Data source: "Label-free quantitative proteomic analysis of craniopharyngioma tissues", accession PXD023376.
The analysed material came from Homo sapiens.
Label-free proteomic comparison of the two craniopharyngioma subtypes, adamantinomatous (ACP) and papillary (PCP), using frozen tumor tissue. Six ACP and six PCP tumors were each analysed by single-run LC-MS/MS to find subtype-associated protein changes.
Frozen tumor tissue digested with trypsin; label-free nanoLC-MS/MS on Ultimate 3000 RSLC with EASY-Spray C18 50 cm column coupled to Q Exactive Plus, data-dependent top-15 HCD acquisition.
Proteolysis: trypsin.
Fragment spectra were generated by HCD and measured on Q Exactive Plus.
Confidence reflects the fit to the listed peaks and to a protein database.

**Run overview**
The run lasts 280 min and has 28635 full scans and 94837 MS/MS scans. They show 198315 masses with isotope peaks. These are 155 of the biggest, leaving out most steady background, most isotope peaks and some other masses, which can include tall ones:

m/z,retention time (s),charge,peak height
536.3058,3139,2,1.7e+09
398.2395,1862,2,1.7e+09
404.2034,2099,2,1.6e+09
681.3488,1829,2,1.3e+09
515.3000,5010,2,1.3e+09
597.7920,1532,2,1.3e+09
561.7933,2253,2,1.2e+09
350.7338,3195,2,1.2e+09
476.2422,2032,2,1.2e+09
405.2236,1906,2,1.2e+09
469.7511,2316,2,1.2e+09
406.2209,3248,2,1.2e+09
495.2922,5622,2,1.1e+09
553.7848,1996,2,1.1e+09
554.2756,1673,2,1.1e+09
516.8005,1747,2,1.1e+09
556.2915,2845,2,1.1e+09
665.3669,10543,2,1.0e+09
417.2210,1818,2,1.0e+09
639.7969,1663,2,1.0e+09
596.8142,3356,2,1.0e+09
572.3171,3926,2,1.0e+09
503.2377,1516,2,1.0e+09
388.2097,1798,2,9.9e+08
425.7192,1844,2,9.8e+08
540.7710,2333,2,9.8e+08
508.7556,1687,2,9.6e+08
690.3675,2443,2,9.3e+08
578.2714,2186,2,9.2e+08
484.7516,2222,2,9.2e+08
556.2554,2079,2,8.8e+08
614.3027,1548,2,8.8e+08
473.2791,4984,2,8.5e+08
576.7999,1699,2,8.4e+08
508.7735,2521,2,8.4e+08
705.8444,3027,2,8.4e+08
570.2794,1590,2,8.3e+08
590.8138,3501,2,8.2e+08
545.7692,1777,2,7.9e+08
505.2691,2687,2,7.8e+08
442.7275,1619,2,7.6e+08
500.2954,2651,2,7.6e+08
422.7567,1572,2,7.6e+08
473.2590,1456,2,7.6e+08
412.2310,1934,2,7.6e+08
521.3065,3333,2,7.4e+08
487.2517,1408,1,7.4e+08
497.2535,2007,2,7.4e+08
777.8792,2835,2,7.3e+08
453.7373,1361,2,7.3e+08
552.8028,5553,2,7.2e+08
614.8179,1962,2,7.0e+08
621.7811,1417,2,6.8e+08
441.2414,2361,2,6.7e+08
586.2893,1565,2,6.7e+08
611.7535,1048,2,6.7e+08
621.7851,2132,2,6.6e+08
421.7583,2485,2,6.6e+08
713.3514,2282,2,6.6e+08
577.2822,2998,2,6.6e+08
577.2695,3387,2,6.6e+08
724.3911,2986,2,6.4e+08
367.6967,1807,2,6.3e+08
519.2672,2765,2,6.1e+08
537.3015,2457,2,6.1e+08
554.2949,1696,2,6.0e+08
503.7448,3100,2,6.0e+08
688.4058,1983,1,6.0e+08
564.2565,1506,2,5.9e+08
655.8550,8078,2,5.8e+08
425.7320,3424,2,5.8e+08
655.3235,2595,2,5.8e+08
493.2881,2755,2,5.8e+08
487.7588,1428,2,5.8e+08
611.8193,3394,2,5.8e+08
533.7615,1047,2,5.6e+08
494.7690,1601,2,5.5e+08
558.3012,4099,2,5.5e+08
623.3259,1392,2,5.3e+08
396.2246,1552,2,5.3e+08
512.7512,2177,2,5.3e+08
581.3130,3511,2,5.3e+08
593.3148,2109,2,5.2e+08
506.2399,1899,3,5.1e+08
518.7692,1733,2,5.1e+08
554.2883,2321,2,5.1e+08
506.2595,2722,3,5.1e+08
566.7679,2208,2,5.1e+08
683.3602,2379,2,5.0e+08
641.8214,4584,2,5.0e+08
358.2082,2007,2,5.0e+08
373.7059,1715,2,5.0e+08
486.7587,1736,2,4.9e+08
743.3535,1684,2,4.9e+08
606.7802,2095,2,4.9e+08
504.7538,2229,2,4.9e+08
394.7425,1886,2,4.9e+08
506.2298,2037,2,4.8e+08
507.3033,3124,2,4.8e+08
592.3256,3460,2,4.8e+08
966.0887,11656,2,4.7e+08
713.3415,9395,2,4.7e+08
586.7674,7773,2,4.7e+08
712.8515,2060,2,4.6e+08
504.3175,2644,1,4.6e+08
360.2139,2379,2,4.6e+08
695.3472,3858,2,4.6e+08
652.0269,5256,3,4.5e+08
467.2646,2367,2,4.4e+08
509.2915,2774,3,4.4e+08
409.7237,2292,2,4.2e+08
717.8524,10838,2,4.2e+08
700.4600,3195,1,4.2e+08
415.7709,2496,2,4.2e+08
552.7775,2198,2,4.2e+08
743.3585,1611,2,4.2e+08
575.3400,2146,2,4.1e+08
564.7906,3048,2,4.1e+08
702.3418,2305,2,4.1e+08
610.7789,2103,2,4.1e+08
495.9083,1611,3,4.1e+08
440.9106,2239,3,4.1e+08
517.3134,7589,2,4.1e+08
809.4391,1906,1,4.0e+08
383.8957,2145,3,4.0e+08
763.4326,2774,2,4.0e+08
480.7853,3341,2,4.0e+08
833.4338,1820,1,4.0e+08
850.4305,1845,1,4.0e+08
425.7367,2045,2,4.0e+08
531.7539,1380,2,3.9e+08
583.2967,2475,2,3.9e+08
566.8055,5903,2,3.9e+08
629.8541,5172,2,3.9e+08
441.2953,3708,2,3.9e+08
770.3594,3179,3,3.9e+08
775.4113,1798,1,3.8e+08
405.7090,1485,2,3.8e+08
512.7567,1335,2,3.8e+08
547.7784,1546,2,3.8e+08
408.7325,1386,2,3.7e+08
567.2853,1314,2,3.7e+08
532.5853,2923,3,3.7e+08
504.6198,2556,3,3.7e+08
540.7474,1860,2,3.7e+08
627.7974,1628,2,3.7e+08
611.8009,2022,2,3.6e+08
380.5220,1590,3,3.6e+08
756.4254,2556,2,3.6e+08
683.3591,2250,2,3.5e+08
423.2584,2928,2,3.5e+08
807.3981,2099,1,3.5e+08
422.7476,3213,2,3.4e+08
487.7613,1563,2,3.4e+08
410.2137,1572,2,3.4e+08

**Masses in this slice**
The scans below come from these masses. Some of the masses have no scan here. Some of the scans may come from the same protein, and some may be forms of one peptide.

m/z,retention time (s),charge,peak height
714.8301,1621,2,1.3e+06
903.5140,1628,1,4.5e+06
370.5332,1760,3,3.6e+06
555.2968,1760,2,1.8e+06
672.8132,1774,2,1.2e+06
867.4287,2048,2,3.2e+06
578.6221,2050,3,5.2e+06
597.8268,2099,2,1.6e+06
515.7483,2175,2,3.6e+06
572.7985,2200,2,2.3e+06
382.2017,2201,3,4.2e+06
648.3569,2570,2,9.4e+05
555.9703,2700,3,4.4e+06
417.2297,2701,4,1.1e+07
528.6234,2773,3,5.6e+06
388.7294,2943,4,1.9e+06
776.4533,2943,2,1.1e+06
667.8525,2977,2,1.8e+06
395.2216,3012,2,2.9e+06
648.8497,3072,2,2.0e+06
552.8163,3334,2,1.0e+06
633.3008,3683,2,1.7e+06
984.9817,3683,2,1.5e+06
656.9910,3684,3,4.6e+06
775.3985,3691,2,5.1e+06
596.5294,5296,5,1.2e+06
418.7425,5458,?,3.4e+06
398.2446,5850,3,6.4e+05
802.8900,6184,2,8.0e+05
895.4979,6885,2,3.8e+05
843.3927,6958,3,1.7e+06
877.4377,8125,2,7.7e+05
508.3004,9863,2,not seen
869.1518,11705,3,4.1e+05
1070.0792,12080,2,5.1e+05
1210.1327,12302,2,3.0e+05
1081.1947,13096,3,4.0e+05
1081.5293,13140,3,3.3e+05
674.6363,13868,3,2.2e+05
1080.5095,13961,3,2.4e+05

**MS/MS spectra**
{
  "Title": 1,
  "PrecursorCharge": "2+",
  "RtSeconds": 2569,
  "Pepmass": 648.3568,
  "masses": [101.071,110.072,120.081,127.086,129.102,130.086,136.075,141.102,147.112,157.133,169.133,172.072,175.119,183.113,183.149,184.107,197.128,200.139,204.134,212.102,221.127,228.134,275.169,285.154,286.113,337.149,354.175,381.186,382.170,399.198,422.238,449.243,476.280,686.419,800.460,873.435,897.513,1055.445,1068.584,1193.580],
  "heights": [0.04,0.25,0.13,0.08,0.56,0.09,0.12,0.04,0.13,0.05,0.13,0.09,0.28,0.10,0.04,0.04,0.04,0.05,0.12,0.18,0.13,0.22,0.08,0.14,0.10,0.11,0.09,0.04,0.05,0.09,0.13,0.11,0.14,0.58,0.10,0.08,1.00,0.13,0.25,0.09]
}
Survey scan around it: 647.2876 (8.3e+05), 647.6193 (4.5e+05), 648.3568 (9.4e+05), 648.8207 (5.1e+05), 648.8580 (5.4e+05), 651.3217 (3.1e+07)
Ranking:
- INGNPNPITTVR: confident
Source protein: Matrix-remodeling-associated protein 5 (MXRA5, Q9NR99)
Peak labels: y8 at 897.513, y6 at 686.419, y1 at 175.119, y10 at 1068.584, b2 at 228.134, internal NP at 212.102, b3 at 285.154, y4 at 476.280, internal PNPI at 422.238, internal NGN at 286.113, y7 at 800.460, internal NG at 172.072, b4 at 399.198, b4-NH3 at 382.170, a2 at 200.139, internal NP-CO at 184.107, b4-H2O at 381.186

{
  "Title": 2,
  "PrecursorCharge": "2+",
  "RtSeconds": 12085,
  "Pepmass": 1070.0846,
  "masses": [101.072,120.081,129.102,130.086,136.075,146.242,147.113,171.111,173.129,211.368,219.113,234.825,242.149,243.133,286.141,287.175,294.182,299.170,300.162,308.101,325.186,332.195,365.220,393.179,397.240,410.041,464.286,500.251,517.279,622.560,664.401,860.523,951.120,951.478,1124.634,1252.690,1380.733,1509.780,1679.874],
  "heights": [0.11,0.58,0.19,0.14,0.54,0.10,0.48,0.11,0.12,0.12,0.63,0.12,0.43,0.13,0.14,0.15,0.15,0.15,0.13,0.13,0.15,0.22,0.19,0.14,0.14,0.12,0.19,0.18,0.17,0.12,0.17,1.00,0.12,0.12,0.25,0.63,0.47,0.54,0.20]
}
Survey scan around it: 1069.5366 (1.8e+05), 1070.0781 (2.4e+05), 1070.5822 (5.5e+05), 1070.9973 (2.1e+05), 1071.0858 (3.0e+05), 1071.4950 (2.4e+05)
Ranking:
- FALQGLEQGATYPVSLVAFK: probable
Source protein: Tenascin-N (TNN, Q9UQP3)
Peak labels: y8 at 860.523, b2 at 219.113, y12 at 1252.690, immonium F at 120.081, immonium Y at 136.075, y14 at 1509.780, y1 at 147.113, y13 at 1380.733, internal LQ at 242.149, y10 at 1124.634, b3 at 332.195, y16 at 1679.874, y3 at 365.220, y4 at 464.286, y1-H2O at 129.102, b5-NH3 at 500.251, b5 at 517.279, y6 at 664.401, internal LQG at 299.170, y2 at 294.182, internal GATY at 393.179, y1-NH3 at 130.086, internal LE at 243.133, immonium Q at 101.072, internal GL at 171.111

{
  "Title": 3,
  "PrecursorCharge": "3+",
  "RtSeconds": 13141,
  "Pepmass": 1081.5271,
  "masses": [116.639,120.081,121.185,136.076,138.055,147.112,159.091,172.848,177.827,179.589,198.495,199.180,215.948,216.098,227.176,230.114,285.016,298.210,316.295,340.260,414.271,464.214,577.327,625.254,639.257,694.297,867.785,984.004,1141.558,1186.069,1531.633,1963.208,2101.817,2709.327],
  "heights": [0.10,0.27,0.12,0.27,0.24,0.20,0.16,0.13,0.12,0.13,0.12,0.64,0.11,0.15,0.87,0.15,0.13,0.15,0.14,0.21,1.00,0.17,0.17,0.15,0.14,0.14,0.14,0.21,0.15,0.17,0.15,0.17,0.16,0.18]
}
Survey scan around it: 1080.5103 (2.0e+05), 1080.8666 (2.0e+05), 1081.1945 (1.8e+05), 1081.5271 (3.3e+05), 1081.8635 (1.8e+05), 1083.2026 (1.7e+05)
Ranking:
- NTEDSLLVSWEPSSQVDHYLLSYYPLGK picked at isotope +2: possible
Source protein: Tenascin-N (TNN, Q9UQP3), if the peptide is right
Peak labels: y4 at 414.271, immonium Y at 136.076, y17²⁺ at 984.004, y1 at 147.112, y5 at 577.327, immonium W at 159.091, y19²⁺ at 1141.558, b2 at 216.098

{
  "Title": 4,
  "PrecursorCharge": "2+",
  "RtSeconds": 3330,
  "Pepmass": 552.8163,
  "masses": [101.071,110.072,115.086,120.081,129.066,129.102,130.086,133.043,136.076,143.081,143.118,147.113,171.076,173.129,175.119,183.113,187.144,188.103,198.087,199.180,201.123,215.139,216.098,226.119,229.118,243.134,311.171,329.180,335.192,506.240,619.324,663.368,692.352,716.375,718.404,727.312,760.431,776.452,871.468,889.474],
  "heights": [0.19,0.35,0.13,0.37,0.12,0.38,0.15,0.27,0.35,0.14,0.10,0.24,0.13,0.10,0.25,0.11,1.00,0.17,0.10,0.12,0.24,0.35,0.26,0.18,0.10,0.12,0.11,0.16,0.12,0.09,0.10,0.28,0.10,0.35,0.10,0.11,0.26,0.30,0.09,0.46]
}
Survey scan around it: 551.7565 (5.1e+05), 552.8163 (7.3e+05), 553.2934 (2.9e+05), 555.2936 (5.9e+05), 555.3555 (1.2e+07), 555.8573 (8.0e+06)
Ranking:
- NTLLSQISTK: confident
Source protein: Golgin subfamily B member 1 (GOLGB1, Q14789)
Peak labels: y1-H2O at 129.102, y7 at 776.452, y6 at 663.368, b2 at 216.098, y1 at 147.113, immonium Q at 101.071, a2 at 188.103, b3 at 329.180, y1-NH3 at 130.086, y3 at 335.192, b3-H2O at 311.171, b2-H2O at 198.087

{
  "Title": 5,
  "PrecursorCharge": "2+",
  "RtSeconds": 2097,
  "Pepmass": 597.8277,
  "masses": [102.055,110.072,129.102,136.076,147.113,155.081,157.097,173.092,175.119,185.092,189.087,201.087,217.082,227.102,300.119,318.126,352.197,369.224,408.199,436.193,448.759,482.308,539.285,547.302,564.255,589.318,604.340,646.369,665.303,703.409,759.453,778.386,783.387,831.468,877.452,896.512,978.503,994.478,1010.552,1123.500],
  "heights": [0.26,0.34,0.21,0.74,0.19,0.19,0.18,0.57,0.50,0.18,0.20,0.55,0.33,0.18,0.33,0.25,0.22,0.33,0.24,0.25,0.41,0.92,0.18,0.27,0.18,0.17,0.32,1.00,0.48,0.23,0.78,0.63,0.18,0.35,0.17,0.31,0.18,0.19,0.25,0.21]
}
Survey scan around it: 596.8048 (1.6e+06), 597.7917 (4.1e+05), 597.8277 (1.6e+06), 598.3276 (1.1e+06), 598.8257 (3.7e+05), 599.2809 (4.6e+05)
Ranking:
- SPNHIVVLC(cam)R: probable
Source protein: Peroxisomal carnitine O-octanoyltransferase (CROT, Q9UKG9)
Peak labels: y5 at 646.369, y6 at 759.453, y1 at 175.119, y7²⁺ at 448.759, immonium H at 110.072, y7 at 896.512, y4 at 547.302, b4 at 436.193, y2-NH3 at 318.126, y8 at 1010.552, a4 at 408.199, a2 at 157.097, b2 at 185.092

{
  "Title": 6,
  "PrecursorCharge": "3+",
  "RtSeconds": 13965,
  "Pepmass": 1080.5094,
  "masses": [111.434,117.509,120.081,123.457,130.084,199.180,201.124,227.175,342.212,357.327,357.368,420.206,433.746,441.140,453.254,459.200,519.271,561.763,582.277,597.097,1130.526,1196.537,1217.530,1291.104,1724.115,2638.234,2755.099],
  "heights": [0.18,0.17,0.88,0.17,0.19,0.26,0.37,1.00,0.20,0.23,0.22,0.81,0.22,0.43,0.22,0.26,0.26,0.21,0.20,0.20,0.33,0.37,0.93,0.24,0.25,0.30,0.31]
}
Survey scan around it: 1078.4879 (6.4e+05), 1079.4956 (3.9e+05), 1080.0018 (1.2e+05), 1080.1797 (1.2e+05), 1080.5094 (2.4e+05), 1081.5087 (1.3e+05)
Ranking:
- VTSKSKESGLSDVSRPSFC(cam)HSSC(cam)GHVSEGK picked at isotope +3: possible
Source protein: Vascular endothelial growth factor receptor 1 (FLT1, P17948), if the peptide is right
Peak labels: immonium F at 120.081, y4 at 420.206, b2 at 201.124, b21-NH3²⁺ at 1130.526, y5 at 519.271, b24²⁺ at 1291.104, y1-NH3 at 130.084

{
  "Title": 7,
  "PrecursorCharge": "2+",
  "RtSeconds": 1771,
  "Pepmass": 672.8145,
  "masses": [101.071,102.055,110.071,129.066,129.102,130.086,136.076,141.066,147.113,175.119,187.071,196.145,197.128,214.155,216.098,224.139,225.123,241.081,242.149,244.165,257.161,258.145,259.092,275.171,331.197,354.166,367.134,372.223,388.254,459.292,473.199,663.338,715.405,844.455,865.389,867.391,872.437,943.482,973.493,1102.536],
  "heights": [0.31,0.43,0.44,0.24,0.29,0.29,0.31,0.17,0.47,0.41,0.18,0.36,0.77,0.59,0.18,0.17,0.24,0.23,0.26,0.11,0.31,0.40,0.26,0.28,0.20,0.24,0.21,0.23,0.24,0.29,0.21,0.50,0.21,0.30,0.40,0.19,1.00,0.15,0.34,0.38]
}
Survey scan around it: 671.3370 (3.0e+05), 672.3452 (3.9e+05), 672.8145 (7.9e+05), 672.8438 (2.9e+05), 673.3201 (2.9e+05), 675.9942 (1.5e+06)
Ranking:
- ADTNAPTDIDSPK: confident
Source protein: Tenascin-N (TNN, Q9UQP3)
Peak labels: y8 at 872.437, y1 at 147.113, y1-H2O at 129.102, y1-NH3 at 130.086, b5 at 473.199, y3 at 331.197, b2 at 187.071, y9 at 943.482, y2 at 244.165

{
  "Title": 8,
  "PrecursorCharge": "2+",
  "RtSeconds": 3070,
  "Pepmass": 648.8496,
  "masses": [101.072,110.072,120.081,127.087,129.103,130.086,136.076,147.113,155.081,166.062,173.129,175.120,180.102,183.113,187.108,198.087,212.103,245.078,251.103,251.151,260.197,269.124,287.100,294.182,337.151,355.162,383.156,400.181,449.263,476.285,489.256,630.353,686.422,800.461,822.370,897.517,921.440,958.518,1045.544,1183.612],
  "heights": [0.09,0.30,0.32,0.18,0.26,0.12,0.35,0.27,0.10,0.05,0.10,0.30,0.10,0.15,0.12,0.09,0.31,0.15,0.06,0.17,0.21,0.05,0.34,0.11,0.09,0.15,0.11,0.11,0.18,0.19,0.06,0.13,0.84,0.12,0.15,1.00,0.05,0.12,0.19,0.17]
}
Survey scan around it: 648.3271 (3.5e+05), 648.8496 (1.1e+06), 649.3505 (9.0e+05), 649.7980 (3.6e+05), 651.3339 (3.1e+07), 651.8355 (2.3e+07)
Against scan 1, the neutral mass is about 0.99 Da heavier. Recurring here: that scan's y1, y4, y6, y7 and y8. Shifted by that mass: scan 1's b4 to 400.181.
Ranking:
- IN(deam)GNPNPITTVR: confident
Source protein: Matrix-remodeling-associated protein 5 (MXRA5, Q9NR99)
Peak labels: y8 at 897.517, y6 at 686.422, internal N(deam)GN at 287.100, y1 at 175.120, y4 at 476.285, y8²⁺ at 449.263, y11 at 1183.612, y7 at 800.461, b4-NH3 at 383.156, b4 at 400.181, internal GNP at 269.124

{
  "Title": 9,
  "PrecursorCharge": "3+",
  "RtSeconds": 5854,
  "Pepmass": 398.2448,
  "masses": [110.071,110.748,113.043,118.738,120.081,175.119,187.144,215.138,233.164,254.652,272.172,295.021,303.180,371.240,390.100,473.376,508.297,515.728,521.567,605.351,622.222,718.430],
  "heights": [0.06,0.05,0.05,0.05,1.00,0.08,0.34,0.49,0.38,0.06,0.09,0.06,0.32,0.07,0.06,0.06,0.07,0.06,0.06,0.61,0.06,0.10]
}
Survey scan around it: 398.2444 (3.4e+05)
Ranking:
- FITLLPHVPR: confident
Source protein: Cytochrome P450 2W1 (CYP2W1, Q8TAV3)
Peak labels: immonium F at 120.081, y5 at 605.351, internal IT at 215.138, a2 at 233.164, internal IT-CO at 187.144, y5²⁺ at 303.180, y6 at 718.430, y2 at 272.172, y1 at 175.119, y3 at 371.240, y4 at 508.297, y4²⁺ at 254.652, immonium H at 110.071

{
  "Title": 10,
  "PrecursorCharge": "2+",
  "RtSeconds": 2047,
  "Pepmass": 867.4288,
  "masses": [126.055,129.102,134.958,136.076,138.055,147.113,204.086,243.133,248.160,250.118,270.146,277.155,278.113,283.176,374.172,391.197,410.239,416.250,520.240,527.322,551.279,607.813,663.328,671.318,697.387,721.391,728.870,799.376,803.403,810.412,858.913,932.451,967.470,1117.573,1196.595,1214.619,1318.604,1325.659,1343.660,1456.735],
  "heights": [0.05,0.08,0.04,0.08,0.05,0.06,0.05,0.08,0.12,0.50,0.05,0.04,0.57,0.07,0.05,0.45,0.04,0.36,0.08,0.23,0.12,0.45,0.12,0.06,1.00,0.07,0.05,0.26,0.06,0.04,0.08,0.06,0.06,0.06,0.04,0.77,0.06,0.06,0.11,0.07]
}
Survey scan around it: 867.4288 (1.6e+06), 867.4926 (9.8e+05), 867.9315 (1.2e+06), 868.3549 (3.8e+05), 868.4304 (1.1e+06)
Ranking:
- NYLEPGKEC(cam)VQPATK: confident
Source protein: Sarcoplasmic/endoplasmic reticulum calcium ATPase 2 (ATP2A2, P16615)
Peak labels: y11 at 1214.619, b2 at 278.113, a2 at 250.118, b3 at 391.197, y11²⁺ at 607.813, y4 at 416.250, y2 at 248.160, y12-H2O²⁺ at 663.328, y12 at 1343.660, b4 at 520.240, y1-H2O at 129.102, immonium Y at 136.076, internal LE at 243.133, precursor-NH3²⁺ at 858.913, internal PGK at 283.176, y13 at 1456.735, y7 at 803.403, y10 at 1117.573, y8 at 932.451, internal PGKEC(cam)V at 671.318, y12-H2O at 1325.659, y1 at 147.113, b11 at 1318.604, internal PAT at 270.146, b3-NH3 at 374.172, y13²⁺ at 728.870, internal YL at 277.155, y14²⁺ at 810.412

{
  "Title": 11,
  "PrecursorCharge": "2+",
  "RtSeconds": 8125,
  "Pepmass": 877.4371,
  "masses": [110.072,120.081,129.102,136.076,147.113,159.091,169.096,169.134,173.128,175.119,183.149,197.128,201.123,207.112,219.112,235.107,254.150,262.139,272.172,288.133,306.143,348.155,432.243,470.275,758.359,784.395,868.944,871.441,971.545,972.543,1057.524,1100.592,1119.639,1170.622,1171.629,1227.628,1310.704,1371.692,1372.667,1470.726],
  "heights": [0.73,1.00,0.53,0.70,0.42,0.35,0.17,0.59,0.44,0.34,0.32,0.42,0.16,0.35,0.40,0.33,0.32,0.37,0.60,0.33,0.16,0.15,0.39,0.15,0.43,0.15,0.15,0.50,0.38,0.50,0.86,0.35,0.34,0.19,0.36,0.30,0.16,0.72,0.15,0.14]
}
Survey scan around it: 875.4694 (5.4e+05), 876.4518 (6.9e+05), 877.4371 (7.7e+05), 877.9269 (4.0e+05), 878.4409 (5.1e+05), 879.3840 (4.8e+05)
Ranking: unassigned

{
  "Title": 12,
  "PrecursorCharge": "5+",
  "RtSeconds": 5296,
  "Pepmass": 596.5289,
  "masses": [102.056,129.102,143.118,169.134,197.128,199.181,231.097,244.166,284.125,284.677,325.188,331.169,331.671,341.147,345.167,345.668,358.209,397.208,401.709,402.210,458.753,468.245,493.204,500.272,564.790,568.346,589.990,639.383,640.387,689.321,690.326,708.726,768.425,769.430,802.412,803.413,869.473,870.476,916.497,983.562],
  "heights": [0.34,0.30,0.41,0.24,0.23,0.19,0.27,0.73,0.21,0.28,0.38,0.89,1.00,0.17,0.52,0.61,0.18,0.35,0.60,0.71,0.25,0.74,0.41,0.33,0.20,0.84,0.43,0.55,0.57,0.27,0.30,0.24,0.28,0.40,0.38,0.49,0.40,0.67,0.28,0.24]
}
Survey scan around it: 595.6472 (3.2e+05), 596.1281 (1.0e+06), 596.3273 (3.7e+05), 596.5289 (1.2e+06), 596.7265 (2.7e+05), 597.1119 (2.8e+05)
Ranking:
- TTTVNIGSISTADGSALVKLGNTTVIC(cam)GVK picked at isotope +1: possible
Source protein: Exosome complex component RRP43 (EXOSC8, Q96B26), if the peptide is right
Peak labels: b9-H2O iso1 at 870.476, b9-H2O at 869.473, y1-H2O at 129.102, y18²⁺ at 916.497

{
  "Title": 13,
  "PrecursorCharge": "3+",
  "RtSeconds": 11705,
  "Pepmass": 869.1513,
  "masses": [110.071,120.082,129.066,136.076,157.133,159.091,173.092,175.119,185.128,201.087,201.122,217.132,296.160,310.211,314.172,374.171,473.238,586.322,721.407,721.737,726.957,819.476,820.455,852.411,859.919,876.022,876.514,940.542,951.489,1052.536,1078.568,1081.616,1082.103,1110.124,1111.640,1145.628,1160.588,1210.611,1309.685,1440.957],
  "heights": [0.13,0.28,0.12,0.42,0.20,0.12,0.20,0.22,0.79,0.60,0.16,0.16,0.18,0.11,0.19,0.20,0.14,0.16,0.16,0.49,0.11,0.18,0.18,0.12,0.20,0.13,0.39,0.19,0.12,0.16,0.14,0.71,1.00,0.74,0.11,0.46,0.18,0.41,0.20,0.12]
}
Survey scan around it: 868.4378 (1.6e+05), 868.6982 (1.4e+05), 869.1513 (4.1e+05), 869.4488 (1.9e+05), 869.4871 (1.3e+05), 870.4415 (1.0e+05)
Ranking:
- EALAGPGQELADRPPIAIFQLIQR picked at isotope +2: probable
Source protein: Cytochrome P450 2W1 (CYP2W1, Q8TAV3)
Peak labels: y20²⁺ at 1110.124, y19²⁺ at 1081.616, b2 at 201.087, y21²⁺ at 1145.628, immonium F at 120.082, y1 at 175.119, a2 at 173.092, y16²⁺ at 940.542, b3 at 314.172, b3-H2O at 296.160, y14²⁺ at 819.476, y15²⁺ at 876.022

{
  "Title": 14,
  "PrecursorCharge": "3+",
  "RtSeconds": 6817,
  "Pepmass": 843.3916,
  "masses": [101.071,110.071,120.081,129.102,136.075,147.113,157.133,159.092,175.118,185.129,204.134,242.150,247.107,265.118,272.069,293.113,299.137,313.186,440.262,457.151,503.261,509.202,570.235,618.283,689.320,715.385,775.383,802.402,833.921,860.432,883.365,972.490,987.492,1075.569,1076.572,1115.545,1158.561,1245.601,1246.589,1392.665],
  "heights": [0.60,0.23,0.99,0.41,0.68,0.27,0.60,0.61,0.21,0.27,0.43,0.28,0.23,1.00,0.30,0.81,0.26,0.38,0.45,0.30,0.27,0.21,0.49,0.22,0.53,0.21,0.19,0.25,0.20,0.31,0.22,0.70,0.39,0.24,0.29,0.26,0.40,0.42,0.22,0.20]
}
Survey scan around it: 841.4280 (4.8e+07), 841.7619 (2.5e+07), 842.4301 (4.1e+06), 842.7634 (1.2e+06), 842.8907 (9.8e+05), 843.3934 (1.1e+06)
Ranking:
- KDSSLC(cam)KLC(cam)MGSGLNLC(cam)EPNNK picked at isotope +3: possible
Source protein: Serotransferrin (TF, P02787), if the peptide is right
Peak labels: y11 at 1245.601, y1-H2O at 129.102, y10 at 1158.561, y1 at 147.113

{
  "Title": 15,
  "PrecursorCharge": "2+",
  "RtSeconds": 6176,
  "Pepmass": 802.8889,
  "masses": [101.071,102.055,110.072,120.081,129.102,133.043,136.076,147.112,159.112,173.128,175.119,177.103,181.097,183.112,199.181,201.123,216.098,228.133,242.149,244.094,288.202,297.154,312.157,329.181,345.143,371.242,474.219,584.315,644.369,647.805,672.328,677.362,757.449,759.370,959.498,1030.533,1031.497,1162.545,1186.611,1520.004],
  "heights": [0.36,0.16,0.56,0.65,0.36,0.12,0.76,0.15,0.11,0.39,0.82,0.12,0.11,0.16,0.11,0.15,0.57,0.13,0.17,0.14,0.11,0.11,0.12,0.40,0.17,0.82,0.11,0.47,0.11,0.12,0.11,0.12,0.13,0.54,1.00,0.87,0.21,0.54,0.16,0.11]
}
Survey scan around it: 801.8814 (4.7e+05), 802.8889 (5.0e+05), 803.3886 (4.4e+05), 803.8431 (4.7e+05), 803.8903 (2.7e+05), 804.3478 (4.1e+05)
Ranking:
- VTENMATVSWDPVR: probable
Source protein: Tenascin-N (TNN, Q9UQP3)
Peak labels: y8 at 959.498, y9 at 1030.533, y1 at 175.119, y3 at 371.242, y6 at 759.370, a2 at 173.128, internal TEN at 345.143, b2-H2O at 183.112, immonium E at 102.055, b2 at 201.123, b3-H2O at 312.157

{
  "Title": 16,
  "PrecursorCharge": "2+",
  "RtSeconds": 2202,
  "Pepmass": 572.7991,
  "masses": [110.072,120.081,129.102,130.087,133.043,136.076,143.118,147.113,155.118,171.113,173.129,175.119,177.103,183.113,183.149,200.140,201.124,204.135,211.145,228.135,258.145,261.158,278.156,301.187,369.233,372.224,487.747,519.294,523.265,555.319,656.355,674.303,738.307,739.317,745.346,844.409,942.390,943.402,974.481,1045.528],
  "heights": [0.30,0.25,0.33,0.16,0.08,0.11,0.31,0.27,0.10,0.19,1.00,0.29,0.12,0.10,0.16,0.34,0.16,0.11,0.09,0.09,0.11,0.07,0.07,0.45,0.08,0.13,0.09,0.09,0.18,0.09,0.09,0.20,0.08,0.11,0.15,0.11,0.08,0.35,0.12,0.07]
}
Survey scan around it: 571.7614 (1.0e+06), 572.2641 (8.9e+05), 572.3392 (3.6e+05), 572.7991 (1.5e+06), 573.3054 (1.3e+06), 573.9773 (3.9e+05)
Ranking:
- VAGNFHFAPGK: confident
Source protein: Endoplasmic reticulum-Golgi intermediate compartment protein 3 (ERGIC3, Q9Y282)
Peak labels: y3 at 301.187, a3 at 200.140, y1-H2O at 129.102, a2 at 143.118, immonium H at 110.072, y1 at 147.113, immonium F at 120.081, b2 at 171.113, y10²⁺ at 523.265, y1-NH3 at 130.087, y4 at 372.224, y9 at 974.481, y2 at 204.135, b8 at 844.409, y6 at 656.355, b3 at 228.135, y5 at 519.294, y9²⁺ at 487.747, y10 at 1045.528

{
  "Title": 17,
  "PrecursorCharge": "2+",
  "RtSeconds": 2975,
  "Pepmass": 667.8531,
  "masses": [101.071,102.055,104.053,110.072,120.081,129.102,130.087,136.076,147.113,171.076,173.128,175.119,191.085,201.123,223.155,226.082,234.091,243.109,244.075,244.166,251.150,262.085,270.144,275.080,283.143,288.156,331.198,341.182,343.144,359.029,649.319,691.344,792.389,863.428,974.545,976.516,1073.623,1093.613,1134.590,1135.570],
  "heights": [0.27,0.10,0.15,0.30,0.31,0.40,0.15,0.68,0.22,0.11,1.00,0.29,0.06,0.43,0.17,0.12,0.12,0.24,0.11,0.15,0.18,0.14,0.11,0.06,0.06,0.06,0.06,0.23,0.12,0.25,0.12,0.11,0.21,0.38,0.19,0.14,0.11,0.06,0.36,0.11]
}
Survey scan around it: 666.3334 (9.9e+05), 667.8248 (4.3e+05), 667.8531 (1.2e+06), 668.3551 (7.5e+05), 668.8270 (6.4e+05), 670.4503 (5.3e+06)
Ranking:
- TVSAIATTAMGSPK: confident
Source protein: Tenascin (TNC, P24821)
Peak labels: a2 at 173.128, b2 at 201.123, y1-H2O at 129.102, y9 at 863.428, y12 at 1134.590, b4-H2O at 341.182, y1 at 147.113, y8 at 792.389, y1-NH3 at 130.087, y2 at 244.166, immonium M at 104.053, y10 at 976.516, b3-H2O at 270.144, y7 at 691.344, b3 at 288.156, y3 at 331.198

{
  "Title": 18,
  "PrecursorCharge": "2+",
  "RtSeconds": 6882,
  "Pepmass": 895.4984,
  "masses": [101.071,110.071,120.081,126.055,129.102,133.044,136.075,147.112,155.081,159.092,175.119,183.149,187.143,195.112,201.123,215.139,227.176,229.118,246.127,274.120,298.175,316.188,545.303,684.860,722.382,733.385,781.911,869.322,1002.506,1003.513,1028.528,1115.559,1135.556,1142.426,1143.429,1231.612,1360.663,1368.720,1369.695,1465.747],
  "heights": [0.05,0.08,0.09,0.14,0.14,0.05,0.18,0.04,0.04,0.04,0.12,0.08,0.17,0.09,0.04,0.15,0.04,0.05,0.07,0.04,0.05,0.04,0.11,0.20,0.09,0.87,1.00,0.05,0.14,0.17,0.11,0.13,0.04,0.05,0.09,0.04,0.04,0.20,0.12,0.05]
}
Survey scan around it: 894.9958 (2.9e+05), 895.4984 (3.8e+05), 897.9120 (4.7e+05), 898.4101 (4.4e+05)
Ranking:
- LLPPPGVSPASLDTTPAR picked at isotope +1: probable
Source protein: Cytochrome P450 2W1 (CYP2W1, Q8TAV3)
Peak labels: y16²⁺ at 781.911, y15²⁺ at 733.385, y14 at 1368.720, y14²⁺ at 684.860, y11 at 1115.559, y1 at 175.119, y10 at 1028.528, y5 at 545.303, internal PP at 195.112, internal LD at 229.118, y15 at 1465.747, b2 at 227.176, internal SL at 201.123, internal PG at 155.081

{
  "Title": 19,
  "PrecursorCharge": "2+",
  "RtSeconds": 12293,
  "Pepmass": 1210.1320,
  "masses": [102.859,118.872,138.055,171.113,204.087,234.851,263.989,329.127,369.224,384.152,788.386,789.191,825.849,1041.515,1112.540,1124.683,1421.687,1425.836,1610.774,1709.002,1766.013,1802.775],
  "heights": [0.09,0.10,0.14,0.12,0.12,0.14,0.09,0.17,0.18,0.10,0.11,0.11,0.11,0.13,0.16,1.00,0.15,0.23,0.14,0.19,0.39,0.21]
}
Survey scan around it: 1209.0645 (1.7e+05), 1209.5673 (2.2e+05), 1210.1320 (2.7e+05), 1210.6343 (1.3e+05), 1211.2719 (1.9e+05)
Ranking:
- METEYGPSVTSIPVIVIAYPPR: possible
Source protein: Matrix-remodeling-associated protein 5 (MXRA5, Q9NR99), if the peptide is right
Peak labels: y10 at 1124.683, y17 at 1766.013, y13 at 1425.836, y16 at 1709.002, y3 at 369.224

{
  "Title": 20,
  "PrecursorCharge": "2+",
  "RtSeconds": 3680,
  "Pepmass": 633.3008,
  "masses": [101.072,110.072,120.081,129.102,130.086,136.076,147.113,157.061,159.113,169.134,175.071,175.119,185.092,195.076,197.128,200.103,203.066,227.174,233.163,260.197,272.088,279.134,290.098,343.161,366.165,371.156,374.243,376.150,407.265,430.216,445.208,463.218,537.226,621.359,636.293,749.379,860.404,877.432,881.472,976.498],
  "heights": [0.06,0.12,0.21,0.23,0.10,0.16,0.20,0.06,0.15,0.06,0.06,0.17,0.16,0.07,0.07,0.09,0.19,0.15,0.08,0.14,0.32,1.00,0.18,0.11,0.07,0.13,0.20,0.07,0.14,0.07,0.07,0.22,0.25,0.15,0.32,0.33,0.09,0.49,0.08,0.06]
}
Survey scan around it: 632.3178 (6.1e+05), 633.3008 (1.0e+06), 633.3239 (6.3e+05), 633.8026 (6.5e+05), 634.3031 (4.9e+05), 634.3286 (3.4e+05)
Ranking:
- SDSVQLVC(cam)MAR: confident
Source protein: Matrix-remodeling-associated protein 5 (MXRA5, Q9NR99)
Peak labels: y7 at 877.432, y6 at 749.379, b3-H2O at 272.088, y5 at 636.293, y4 at 537.226, b2 at 203.066, b3 at 290.098, y1 at 175.119, b4-H2O at 371.156, y7-NH3 at 860.404, a2 at 175.071, immonium Q at 101.072, y8 at 976.498

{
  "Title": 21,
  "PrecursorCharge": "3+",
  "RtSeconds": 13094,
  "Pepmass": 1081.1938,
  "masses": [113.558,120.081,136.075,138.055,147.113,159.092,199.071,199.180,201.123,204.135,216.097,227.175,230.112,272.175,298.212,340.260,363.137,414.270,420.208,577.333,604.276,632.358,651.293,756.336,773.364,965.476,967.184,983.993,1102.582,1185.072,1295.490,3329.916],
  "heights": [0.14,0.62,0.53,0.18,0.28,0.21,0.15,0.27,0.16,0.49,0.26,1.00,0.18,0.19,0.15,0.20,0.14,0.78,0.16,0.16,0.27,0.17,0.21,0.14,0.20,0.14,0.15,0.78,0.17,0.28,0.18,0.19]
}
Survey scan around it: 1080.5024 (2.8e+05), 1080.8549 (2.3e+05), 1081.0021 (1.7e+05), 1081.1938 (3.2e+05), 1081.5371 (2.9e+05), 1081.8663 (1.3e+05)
Ranking:
- NTEDSLLVSWEPSSQVDHYLLSYYPLGK picked at isotope +1: probable
Source protein: Tenascin-N (TNN, Q9UQP3)
Peak labels: internal LL at 227.175, y4 at 414.270, y17²⁺ at 983.993, immonium Y at 136.075, y2 at 204.135, y1 at 147.113, y20²⁺ at 1185.072, internal LL-CO at 199.180, b2 at 216.097, immonium W at 159.092, b7 at 773.364, y5 at 577.333, internal SL at 201.123, b2-NH3 at 199.071, b7-NH3 at 756.336

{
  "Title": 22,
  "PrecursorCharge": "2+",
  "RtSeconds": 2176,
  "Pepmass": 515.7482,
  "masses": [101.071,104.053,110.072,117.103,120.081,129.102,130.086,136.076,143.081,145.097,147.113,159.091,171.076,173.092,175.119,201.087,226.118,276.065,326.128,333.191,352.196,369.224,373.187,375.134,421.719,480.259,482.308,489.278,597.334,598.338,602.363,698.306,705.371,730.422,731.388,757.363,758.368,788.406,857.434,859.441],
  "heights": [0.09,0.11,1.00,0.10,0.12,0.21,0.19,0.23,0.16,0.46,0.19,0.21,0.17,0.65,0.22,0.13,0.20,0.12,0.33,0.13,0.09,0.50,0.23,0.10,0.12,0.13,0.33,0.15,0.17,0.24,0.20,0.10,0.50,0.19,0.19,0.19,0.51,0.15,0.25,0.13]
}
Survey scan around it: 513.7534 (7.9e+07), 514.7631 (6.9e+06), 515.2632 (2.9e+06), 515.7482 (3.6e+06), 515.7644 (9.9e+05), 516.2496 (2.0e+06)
Ranking:
- MGHPQFWK: confident
Source protein: D-glutamate cyclase, mitochondrial (DGLUCY, Q7Z3D6)
Peak labels: immonium H at 110.072, y5 at 705.371, b3 at 326.128, internal PQF at 373.187, immonium W at 159.091, y1-H2O at 129.102, y1-NH3 at 130.086, y1 at 147.113, y2 at 333.191, y3 at 480.259, immonium F at 120.081, y6²⁺ at 421.719, immonium M at 104.053, b6 at 698.306, immonium Q at 101.071

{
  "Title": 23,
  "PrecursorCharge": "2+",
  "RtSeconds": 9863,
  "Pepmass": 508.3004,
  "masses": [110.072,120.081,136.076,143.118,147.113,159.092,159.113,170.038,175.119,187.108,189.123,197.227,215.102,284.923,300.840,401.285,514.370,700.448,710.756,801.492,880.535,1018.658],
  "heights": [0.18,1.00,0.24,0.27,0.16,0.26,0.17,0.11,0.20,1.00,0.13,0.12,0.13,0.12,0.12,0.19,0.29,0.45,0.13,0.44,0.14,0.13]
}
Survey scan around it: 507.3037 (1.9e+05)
Ranking:
- DVTWILLR: confident
Source protein: Vascular endothelial growth factor receptor 1 (FLT1, P17948)
Peak labels: a2 at 187.108, y5 at 700.448, y6 at 801.492, y4 at 514.370, immonium W at 159.092, y1 at 175.119, y3 at 401.285, b2 at 215.102

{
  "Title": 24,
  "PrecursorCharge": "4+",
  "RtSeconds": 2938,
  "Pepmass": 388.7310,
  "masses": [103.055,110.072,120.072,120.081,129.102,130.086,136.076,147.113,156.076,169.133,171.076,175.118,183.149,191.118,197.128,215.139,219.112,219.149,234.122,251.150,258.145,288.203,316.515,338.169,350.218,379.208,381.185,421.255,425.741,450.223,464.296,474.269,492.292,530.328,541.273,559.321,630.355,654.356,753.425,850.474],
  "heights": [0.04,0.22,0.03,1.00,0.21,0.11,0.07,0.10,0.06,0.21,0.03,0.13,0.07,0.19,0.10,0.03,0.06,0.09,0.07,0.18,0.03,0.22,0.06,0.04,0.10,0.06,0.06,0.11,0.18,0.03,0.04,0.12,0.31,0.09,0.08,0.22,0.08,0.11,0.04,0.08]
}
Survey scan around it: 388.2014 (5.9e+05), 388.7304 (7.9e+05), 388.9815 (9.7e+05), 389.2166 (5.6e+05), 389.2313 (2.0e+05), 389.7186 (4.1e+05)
Ranking:
- LHVAALPPVIHQEK: confident
Source protein: Matrix-remodeling-associated protein 5 (MXRA5, Q9NR99)
Peak labels: b5 at 492.292, immonium H at 110.072, y1-H2O at 129.102, y7²⁺ at 425.741, b2 at 251.150, y8²⁺ at 474.269, y1-NH3 at 130.086, b4 at 421.255, y5 at 654.356, y1 at 147.113, b3 at 350.218, y7 at 850.474, y4 at 541.273, y8³⁺ at 316.515, internal IHQ at 379.208, y6 at 753.425, a5 at 464.296, y2-H2O at 258.145

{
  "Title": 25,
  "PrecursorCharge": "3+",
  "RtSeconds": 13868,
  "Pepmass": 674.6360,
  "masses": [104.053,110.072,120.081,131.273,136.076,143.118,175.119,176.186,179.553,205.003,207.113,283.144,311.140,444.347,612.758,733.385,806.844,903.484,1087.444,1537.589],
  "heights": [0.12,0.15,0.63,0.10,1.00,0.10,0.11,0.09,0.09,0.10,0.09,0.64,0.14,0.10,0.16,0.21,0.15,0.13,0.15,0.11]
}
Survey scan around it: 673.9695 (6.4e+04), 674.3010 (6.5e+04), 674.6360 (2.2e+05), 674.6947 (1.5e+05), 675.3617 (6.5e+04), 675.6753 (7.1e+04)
Ranking: unknown

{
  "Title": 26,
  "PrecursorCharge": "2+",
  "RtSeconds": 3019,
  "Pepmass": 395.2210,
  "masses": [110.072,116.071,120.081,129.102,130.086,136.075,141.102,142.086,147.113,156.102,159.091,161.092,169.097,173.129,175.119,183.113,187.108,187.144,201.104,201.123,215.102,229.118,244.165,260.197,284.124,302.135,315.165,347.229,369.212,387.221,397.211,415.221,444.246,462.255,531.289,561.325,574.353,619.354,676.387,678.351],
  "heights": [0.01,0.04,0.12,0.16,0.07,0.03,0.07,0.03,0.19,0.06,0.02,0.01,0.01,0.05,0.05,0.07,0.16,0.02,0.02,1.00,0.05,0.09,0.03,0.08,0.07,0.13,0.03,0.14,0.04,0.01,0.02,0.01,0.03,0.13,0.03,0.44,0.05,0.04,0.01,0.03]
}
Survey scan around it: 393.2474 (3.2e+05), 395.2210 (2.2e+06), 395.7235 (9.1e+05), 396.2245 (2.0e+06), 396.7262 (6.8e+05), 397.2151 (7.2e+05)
Ranking:
- DIVDSIK: possible
- DLVDSLK: possible
Source protein: Reticulon-1 (RTN1, Q16799) (or a close relative)
Peak labels (best match): a2 at 201.123, y5 at 561.325, y1 at 147.113, internal VD-CO at 187.108, y1-H2O at 129.102, y3 at 347.229, y4 at 462.255, internal VDS at 302.135, b2 at 229.118, y2 at 260.197, internal VDS-H2O at 284.124, y1-NH3 at 130.086, internal VD at 215.102, y4-H2O at 444.246, internal IVDS at 415.221

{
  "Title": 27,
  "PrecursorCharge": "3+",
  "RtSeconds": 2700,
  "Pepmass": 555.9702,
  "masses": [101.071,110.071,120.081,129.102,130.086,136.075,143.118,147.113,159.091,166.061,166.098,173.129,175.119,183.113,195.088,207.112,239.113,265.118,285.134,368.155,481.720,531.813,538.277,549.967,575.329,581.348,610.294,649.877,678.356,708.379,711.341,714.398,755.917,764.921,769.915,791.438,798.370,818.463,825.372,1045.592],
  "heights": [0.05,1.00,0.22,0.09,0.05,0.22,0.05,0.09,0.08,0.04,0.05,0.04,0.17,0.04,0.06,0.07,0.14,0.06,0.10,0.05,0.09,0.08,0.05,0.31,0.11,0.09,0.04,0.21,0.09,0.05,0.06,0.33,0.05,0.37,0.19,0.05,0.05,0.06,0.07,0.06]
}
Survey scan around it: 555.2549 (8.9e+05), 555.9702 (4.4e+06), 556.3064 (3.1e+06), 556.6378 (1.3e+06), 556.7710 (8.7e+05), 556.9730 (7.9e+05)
Ranking:
- HTEHVFALRPVGFR: confident
Source protein: Integrin beta-5 (ITGB5, P18084)
Peak labels: immonium H at 110.071, y13²⁺ at 764.921, y12²⁺ at 714.398, precursor-H2O³⁺ at 549.967, immonium F at 120.081, y11²⁺ at 649.877, y1 at 175.119, b2 at 239.113, y5 at 575.329, y10²⁺ at 581.348, y9²⁺ at 531.813, y9-NH3 at 1045.592, y13-H2O²⁺ at 755.917, b3 at 368.155

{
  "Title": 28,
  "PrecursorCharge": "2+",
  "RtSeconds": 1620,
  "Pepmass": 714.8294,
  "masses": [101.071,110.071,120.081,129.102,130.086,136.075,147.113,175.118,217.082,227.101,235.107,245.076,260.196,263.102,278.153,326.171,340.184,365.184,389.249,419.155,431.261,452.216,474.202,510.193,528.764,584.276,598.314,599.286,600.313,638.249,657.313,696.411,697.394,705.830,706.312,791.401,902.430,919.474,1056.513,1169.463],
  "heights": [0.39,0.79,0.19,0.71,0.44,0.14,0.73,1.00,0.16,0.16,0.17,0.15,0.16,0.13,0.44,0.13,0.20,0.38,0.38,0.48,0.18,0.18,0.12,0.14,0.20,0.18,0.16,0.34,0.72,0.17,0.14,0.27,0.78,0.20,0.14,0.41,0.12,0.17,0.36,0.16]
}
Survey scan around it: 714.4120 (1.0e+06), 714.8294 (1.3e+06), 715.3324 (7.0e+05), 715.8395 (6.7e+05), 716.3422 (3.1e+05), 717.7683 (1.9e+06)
Ranking:
- DEQHQC(cam)SLGNLK: confident
Source protein: Extended synaptotagmin-2 (ESYT2, A0FGR8)
Peak labels: immonium H at 110.071, y1 at 147.113, y1-H2O at 129.102, y1-NH3 at 130.086, y7 at 791.401, immonium Q at 101.071, y9 at 1056.513, y9²⁺ at 528.764, precursor-H2O²⁺ at 705.830, y4 at 431.261, y10-NH3²⁺ at 584.276, y8 at 919.474, b5 at 638.249, a2 at 217.082, y2 at 260.196, b10 at 1169.463, b2 at 245.076, precursor-NH3²⁺ at 706.312, y11²⁺ at 657.313, b4 at 510.193, y8-NH3 at 902.430

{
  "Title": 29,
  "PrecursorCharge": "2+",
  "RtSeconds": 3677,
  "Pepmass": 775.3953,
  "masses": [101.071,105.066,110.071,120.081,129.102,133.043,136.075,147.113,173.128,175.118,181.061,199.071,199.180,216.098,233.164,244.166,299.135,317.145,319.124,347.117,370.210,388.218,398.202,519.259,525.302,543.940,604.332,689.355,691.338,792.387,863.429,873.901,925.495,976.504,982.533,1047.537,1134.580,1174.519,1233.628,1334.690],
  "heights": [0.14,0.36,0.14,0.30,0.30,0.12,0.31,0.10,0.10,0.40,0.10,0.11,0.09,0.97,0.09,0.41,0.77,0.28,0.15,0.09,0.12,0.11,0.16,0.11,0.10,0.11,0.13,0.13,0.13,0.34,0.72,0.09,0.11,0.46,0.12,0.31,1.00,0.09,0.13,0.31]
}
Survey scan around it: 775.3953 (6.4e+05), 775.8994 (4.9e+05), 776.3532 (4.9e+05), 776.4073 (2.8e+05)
Relative to scan 17, the neutral mass is about 215.08 Da heavier. Recurring here: scan 17's y1, y2, y7, y8, y9, y10 and y12.
Ranking:
- SQTVSAIATTAMGSPK: confident
Source protein: Tenascin (TNC, P24821)
Peak labels: y12 at 1134.580, b2 at 216.098, b3-H2O at 299.135, y9 at 863.429, y10 at 976.504, y2 at 244.166, y8 at 792.387, y14 at 1334.690, y11 at 1047.537, y1-H2O at 129.102, b3 at 317.145, b4-H2O at 398.202, immonium Q at 101.071, y7 at 691.338, y13 at 1233.628, y4-H2O at 370.210, y4 at 388.218, y5 at 519.259, b2-NH3 at 199.071, y1 at 147.113

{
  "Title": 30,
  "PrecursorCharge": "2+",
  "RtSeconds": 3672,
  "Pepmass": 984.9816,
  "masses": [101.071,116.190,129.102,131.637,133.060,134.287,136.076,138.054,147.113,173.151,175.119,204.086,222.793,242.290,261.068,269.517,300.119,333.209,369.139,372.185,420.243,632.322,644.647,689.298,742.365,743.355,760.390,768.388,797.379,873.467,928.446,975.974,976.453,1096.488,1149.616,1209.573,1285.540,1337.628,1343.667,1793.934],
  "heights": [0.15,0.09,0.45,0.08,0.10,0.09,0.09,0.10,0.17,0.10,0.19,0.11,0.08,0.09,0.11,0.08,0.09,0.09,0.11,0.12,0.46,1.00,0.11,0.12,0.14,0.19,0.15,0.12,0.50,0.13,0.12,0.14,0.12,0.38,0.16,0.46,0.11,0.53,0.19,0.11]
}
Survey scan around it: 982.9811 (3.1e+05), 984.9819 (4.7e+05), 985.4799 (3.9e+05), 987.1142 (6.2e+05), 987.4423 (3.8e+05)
Ranking:
- KGGETSEMYLIQPDSSVK: confident
Source protein: Fibrinogen beta chain (FGB, P02675)
Peak labels: y6 at 632.322, b12 at 1337.628, y4 at 420.243, b11 at 1209.573, y1-H2O at 129.102, b10 at 1096.488, y7-NH3 at 743.355, y1 at 147.113, y10 at 1149.616, y7 at 760.390, immonium Q at 101.071, precursor-H2O²⁺ at 975.974, y7-H2O at 742.365, y8 at 873.467, precursor-NH3²⁺ at 976.453, b4 at 372.185, b7 at 689.298, immonium Y at 136.076, internal PDS at 300.119, y3 at 333.209

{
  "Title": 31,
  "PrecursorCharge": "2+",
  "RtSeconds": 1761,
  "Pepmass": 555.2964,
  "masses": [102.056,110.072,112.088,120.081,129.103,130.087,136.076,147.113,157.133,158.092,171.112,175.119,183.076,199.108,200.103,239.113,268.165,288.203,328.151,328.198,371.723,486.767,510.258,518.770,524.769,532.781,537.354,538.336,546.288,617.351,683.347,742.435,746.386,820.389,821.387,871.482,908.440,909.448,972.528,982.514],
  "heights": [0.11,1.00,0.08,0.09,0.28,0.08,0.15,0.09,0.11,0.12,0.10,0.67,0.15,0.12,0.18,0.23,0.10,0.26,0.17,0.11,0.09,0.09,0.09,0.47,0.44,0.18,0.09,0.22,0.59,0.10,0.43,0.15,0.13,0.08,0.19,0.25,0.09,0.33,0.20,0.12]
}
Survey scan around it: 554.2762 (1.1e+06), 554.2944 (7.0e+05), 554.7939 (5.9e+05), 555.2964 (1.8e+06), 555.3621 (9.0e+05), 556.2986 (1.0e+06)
Compared with scan 27, this peptide measures about 556.31 Da lighter. The peaks in common include scan 27's b2 and y1. Shifted by that mass, divided by the ion's charge: that scan's y11²⁺ to 371.723 (y6²⁺ here), y13²⁺ to 486.767 (y8²⁺ here).
Ranking:
- HTEHVFALR: confident
Source protein: Integrin beta-5 (ITGB5, P18084)
Peak labels: immonium H at 110.072, y1 at 175.119, precursor-H2O²⁺ at 546.288, y2 at 288.203, y7 at 871.482, b2 at 239.113, y8 at 972.528, y6 at 742.435, y1-NH3 at 158.092, immonium E at 102.056, y6²⁺ at 371.723, immonium F at 120.081, y8²⁺ at 486.767, immonium R-NH3 at 112.088

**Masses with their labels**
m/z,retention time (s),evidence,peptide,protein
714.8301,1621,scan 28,DEQHQC(cam)SLGNLK,ESYT2
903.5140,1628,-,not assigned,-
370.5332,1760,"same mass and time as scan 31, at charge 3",HTEHVFALR,ITGB5
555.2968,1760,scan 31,HTEHVFALR,ITGB5
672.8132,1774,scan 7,ADTNAPTDIDSPK,TNN
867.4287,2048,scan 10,NYLEPGKEC(cam)VQPATK,ATP2A2
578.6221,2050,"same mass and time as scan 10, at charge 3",NYLEPGKEC(cam)VQPATK,ATP2A2
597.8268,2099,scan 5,SPNHIVVLC(cam)R,CROT
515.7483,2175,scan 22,MGHPQFWK,DGLUCY
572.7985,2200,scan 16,VAGNFHFAPGK,ERGIC3
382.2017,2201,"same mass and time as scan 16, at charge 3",VAGNFHFAPGK,ERGIC3
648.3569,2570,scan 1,INGNPNPITTVR,MXRA5
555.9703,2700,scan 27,HTEHVFALRPVGFR,ITGB5
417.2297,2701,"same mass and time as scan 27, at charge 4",HTEHVFALRPVGFR,ITGB5
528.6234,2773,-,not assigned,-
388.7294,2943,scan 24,LHVAALPPVIHQEK,MXRA5
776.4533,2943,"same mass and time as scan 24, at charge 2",LHVAALPPVIHQEK,MXRA5
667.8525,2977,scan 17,TVSAIATTAMGSPK,TNC
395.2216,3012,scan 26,DIVDSIK (I or L uncertain),RTN1 (or a close relative)
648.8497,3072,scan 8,IN(deam)GNPNPITTVR,MXRA5
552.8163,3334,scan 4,NTLLSQISTK,GOLGB1
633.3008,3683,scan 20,SDSVQLVC(cam)MAR,MXRA5
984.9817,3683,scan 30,KGGETSEMYLIQPDSSVK,FGB
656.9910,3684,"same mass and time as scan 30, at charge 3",KGGETSEMYLIQPDSSVK,FGB
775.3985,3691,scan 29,SQTVSAIATTAMGSPK,TNC
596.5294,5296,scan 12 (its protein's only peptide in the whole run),TTTVNIGSISTADGSALVKLGNTTVIC(cam)GVK picked at isotope +1 (uncertain),"EXOSC8, if the peptide is right (rests on one peptide)"
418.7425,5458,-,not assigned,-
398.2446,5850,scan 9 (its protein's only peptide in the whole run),FITLLPHVPR,CYP2W1 (rests on one peptide)
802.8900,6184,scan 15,VTENMATVSWDPVR,TNN
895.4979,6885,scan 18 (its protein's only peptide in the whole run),LLPPPGVSPASLDTTPAR picked at isotope +1,CYP2W1 (rests on one peptide)
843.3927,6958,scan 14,KDSSLC(cam)KLC(cam)MGSGLNLC(cam)EPNNK picked at isotope +3 (uncertain),"TF, if the peptide is right"
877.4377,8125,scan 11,not assigned,-
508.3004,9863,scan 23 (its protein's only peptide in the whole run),DVTWILLR,FLT1 (rests on one peptide)
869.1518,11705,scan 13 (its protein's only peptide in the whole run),EALAGPGQELADRPPIAIFQLIQR picked at isotope +2,CYP2W1 (rests on one peptide)
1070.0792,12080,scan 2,FALQGLEQGATYPVSLVAFK,TNN
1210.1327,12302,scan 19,METEYGPSVTSIPVIVIAYPPR (uncertain),"MXRA5, if the peptide is right"
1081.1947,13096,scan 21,NTEDSLLVSWEPSSQVDHYLLSYYPLGK picked at isotope +1,TNN
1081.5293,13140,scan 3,NTEDSLLVSWEPSSQVDHYLLSYYPLGK picked at isotope +2 (uncertain),"TNN, if the peptide is right"
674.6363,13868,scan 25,not assigned,-
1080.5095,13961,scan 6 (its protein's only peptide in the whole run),VTSKSKESGLSDVSRPSFC(cam)HSSC(cam)GHVSEGK picked at isotope +3 (uncertain),"FLT1, if the peptide is right (rests on one peptide)"

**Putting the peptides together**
- Scans 1, 8, 20 and 24: 3 peptides of Matrix-remodeling-associated protein 5 (MXRA5, Q9NR99). These scans cover residues 2040-2053, 2442-2453 and 2511-2521 of its 2828 residues. Scan 19 may belong here too.
- Scans 2, 7, 15 and 21: 4 peptides of Tenascin-N (TNN, Q9UQP3). These scans cover residues 273-300, 612-624, 719-732 and 1026-1045 of its 1299 residues. Scan 3 may belong here too.
- Scans 9, 13 and 18: 3 peptides of Cytochrome P450 2W1 (CYP2W1, Q8TAV3). These scans cover residues 87-110, 357-366 and 456-473 of its 490 residues.
- Scans 17 and 29: 2 peptides of Tenascin (TNC, P24821). These scans cover residues 1699-1714 of its 2201 residues.
- Scans 27 and 31: 2 peptides of Integrin beta-5 (ITGB5, P18084). These scans cover residues 437-450 of its 799 residues.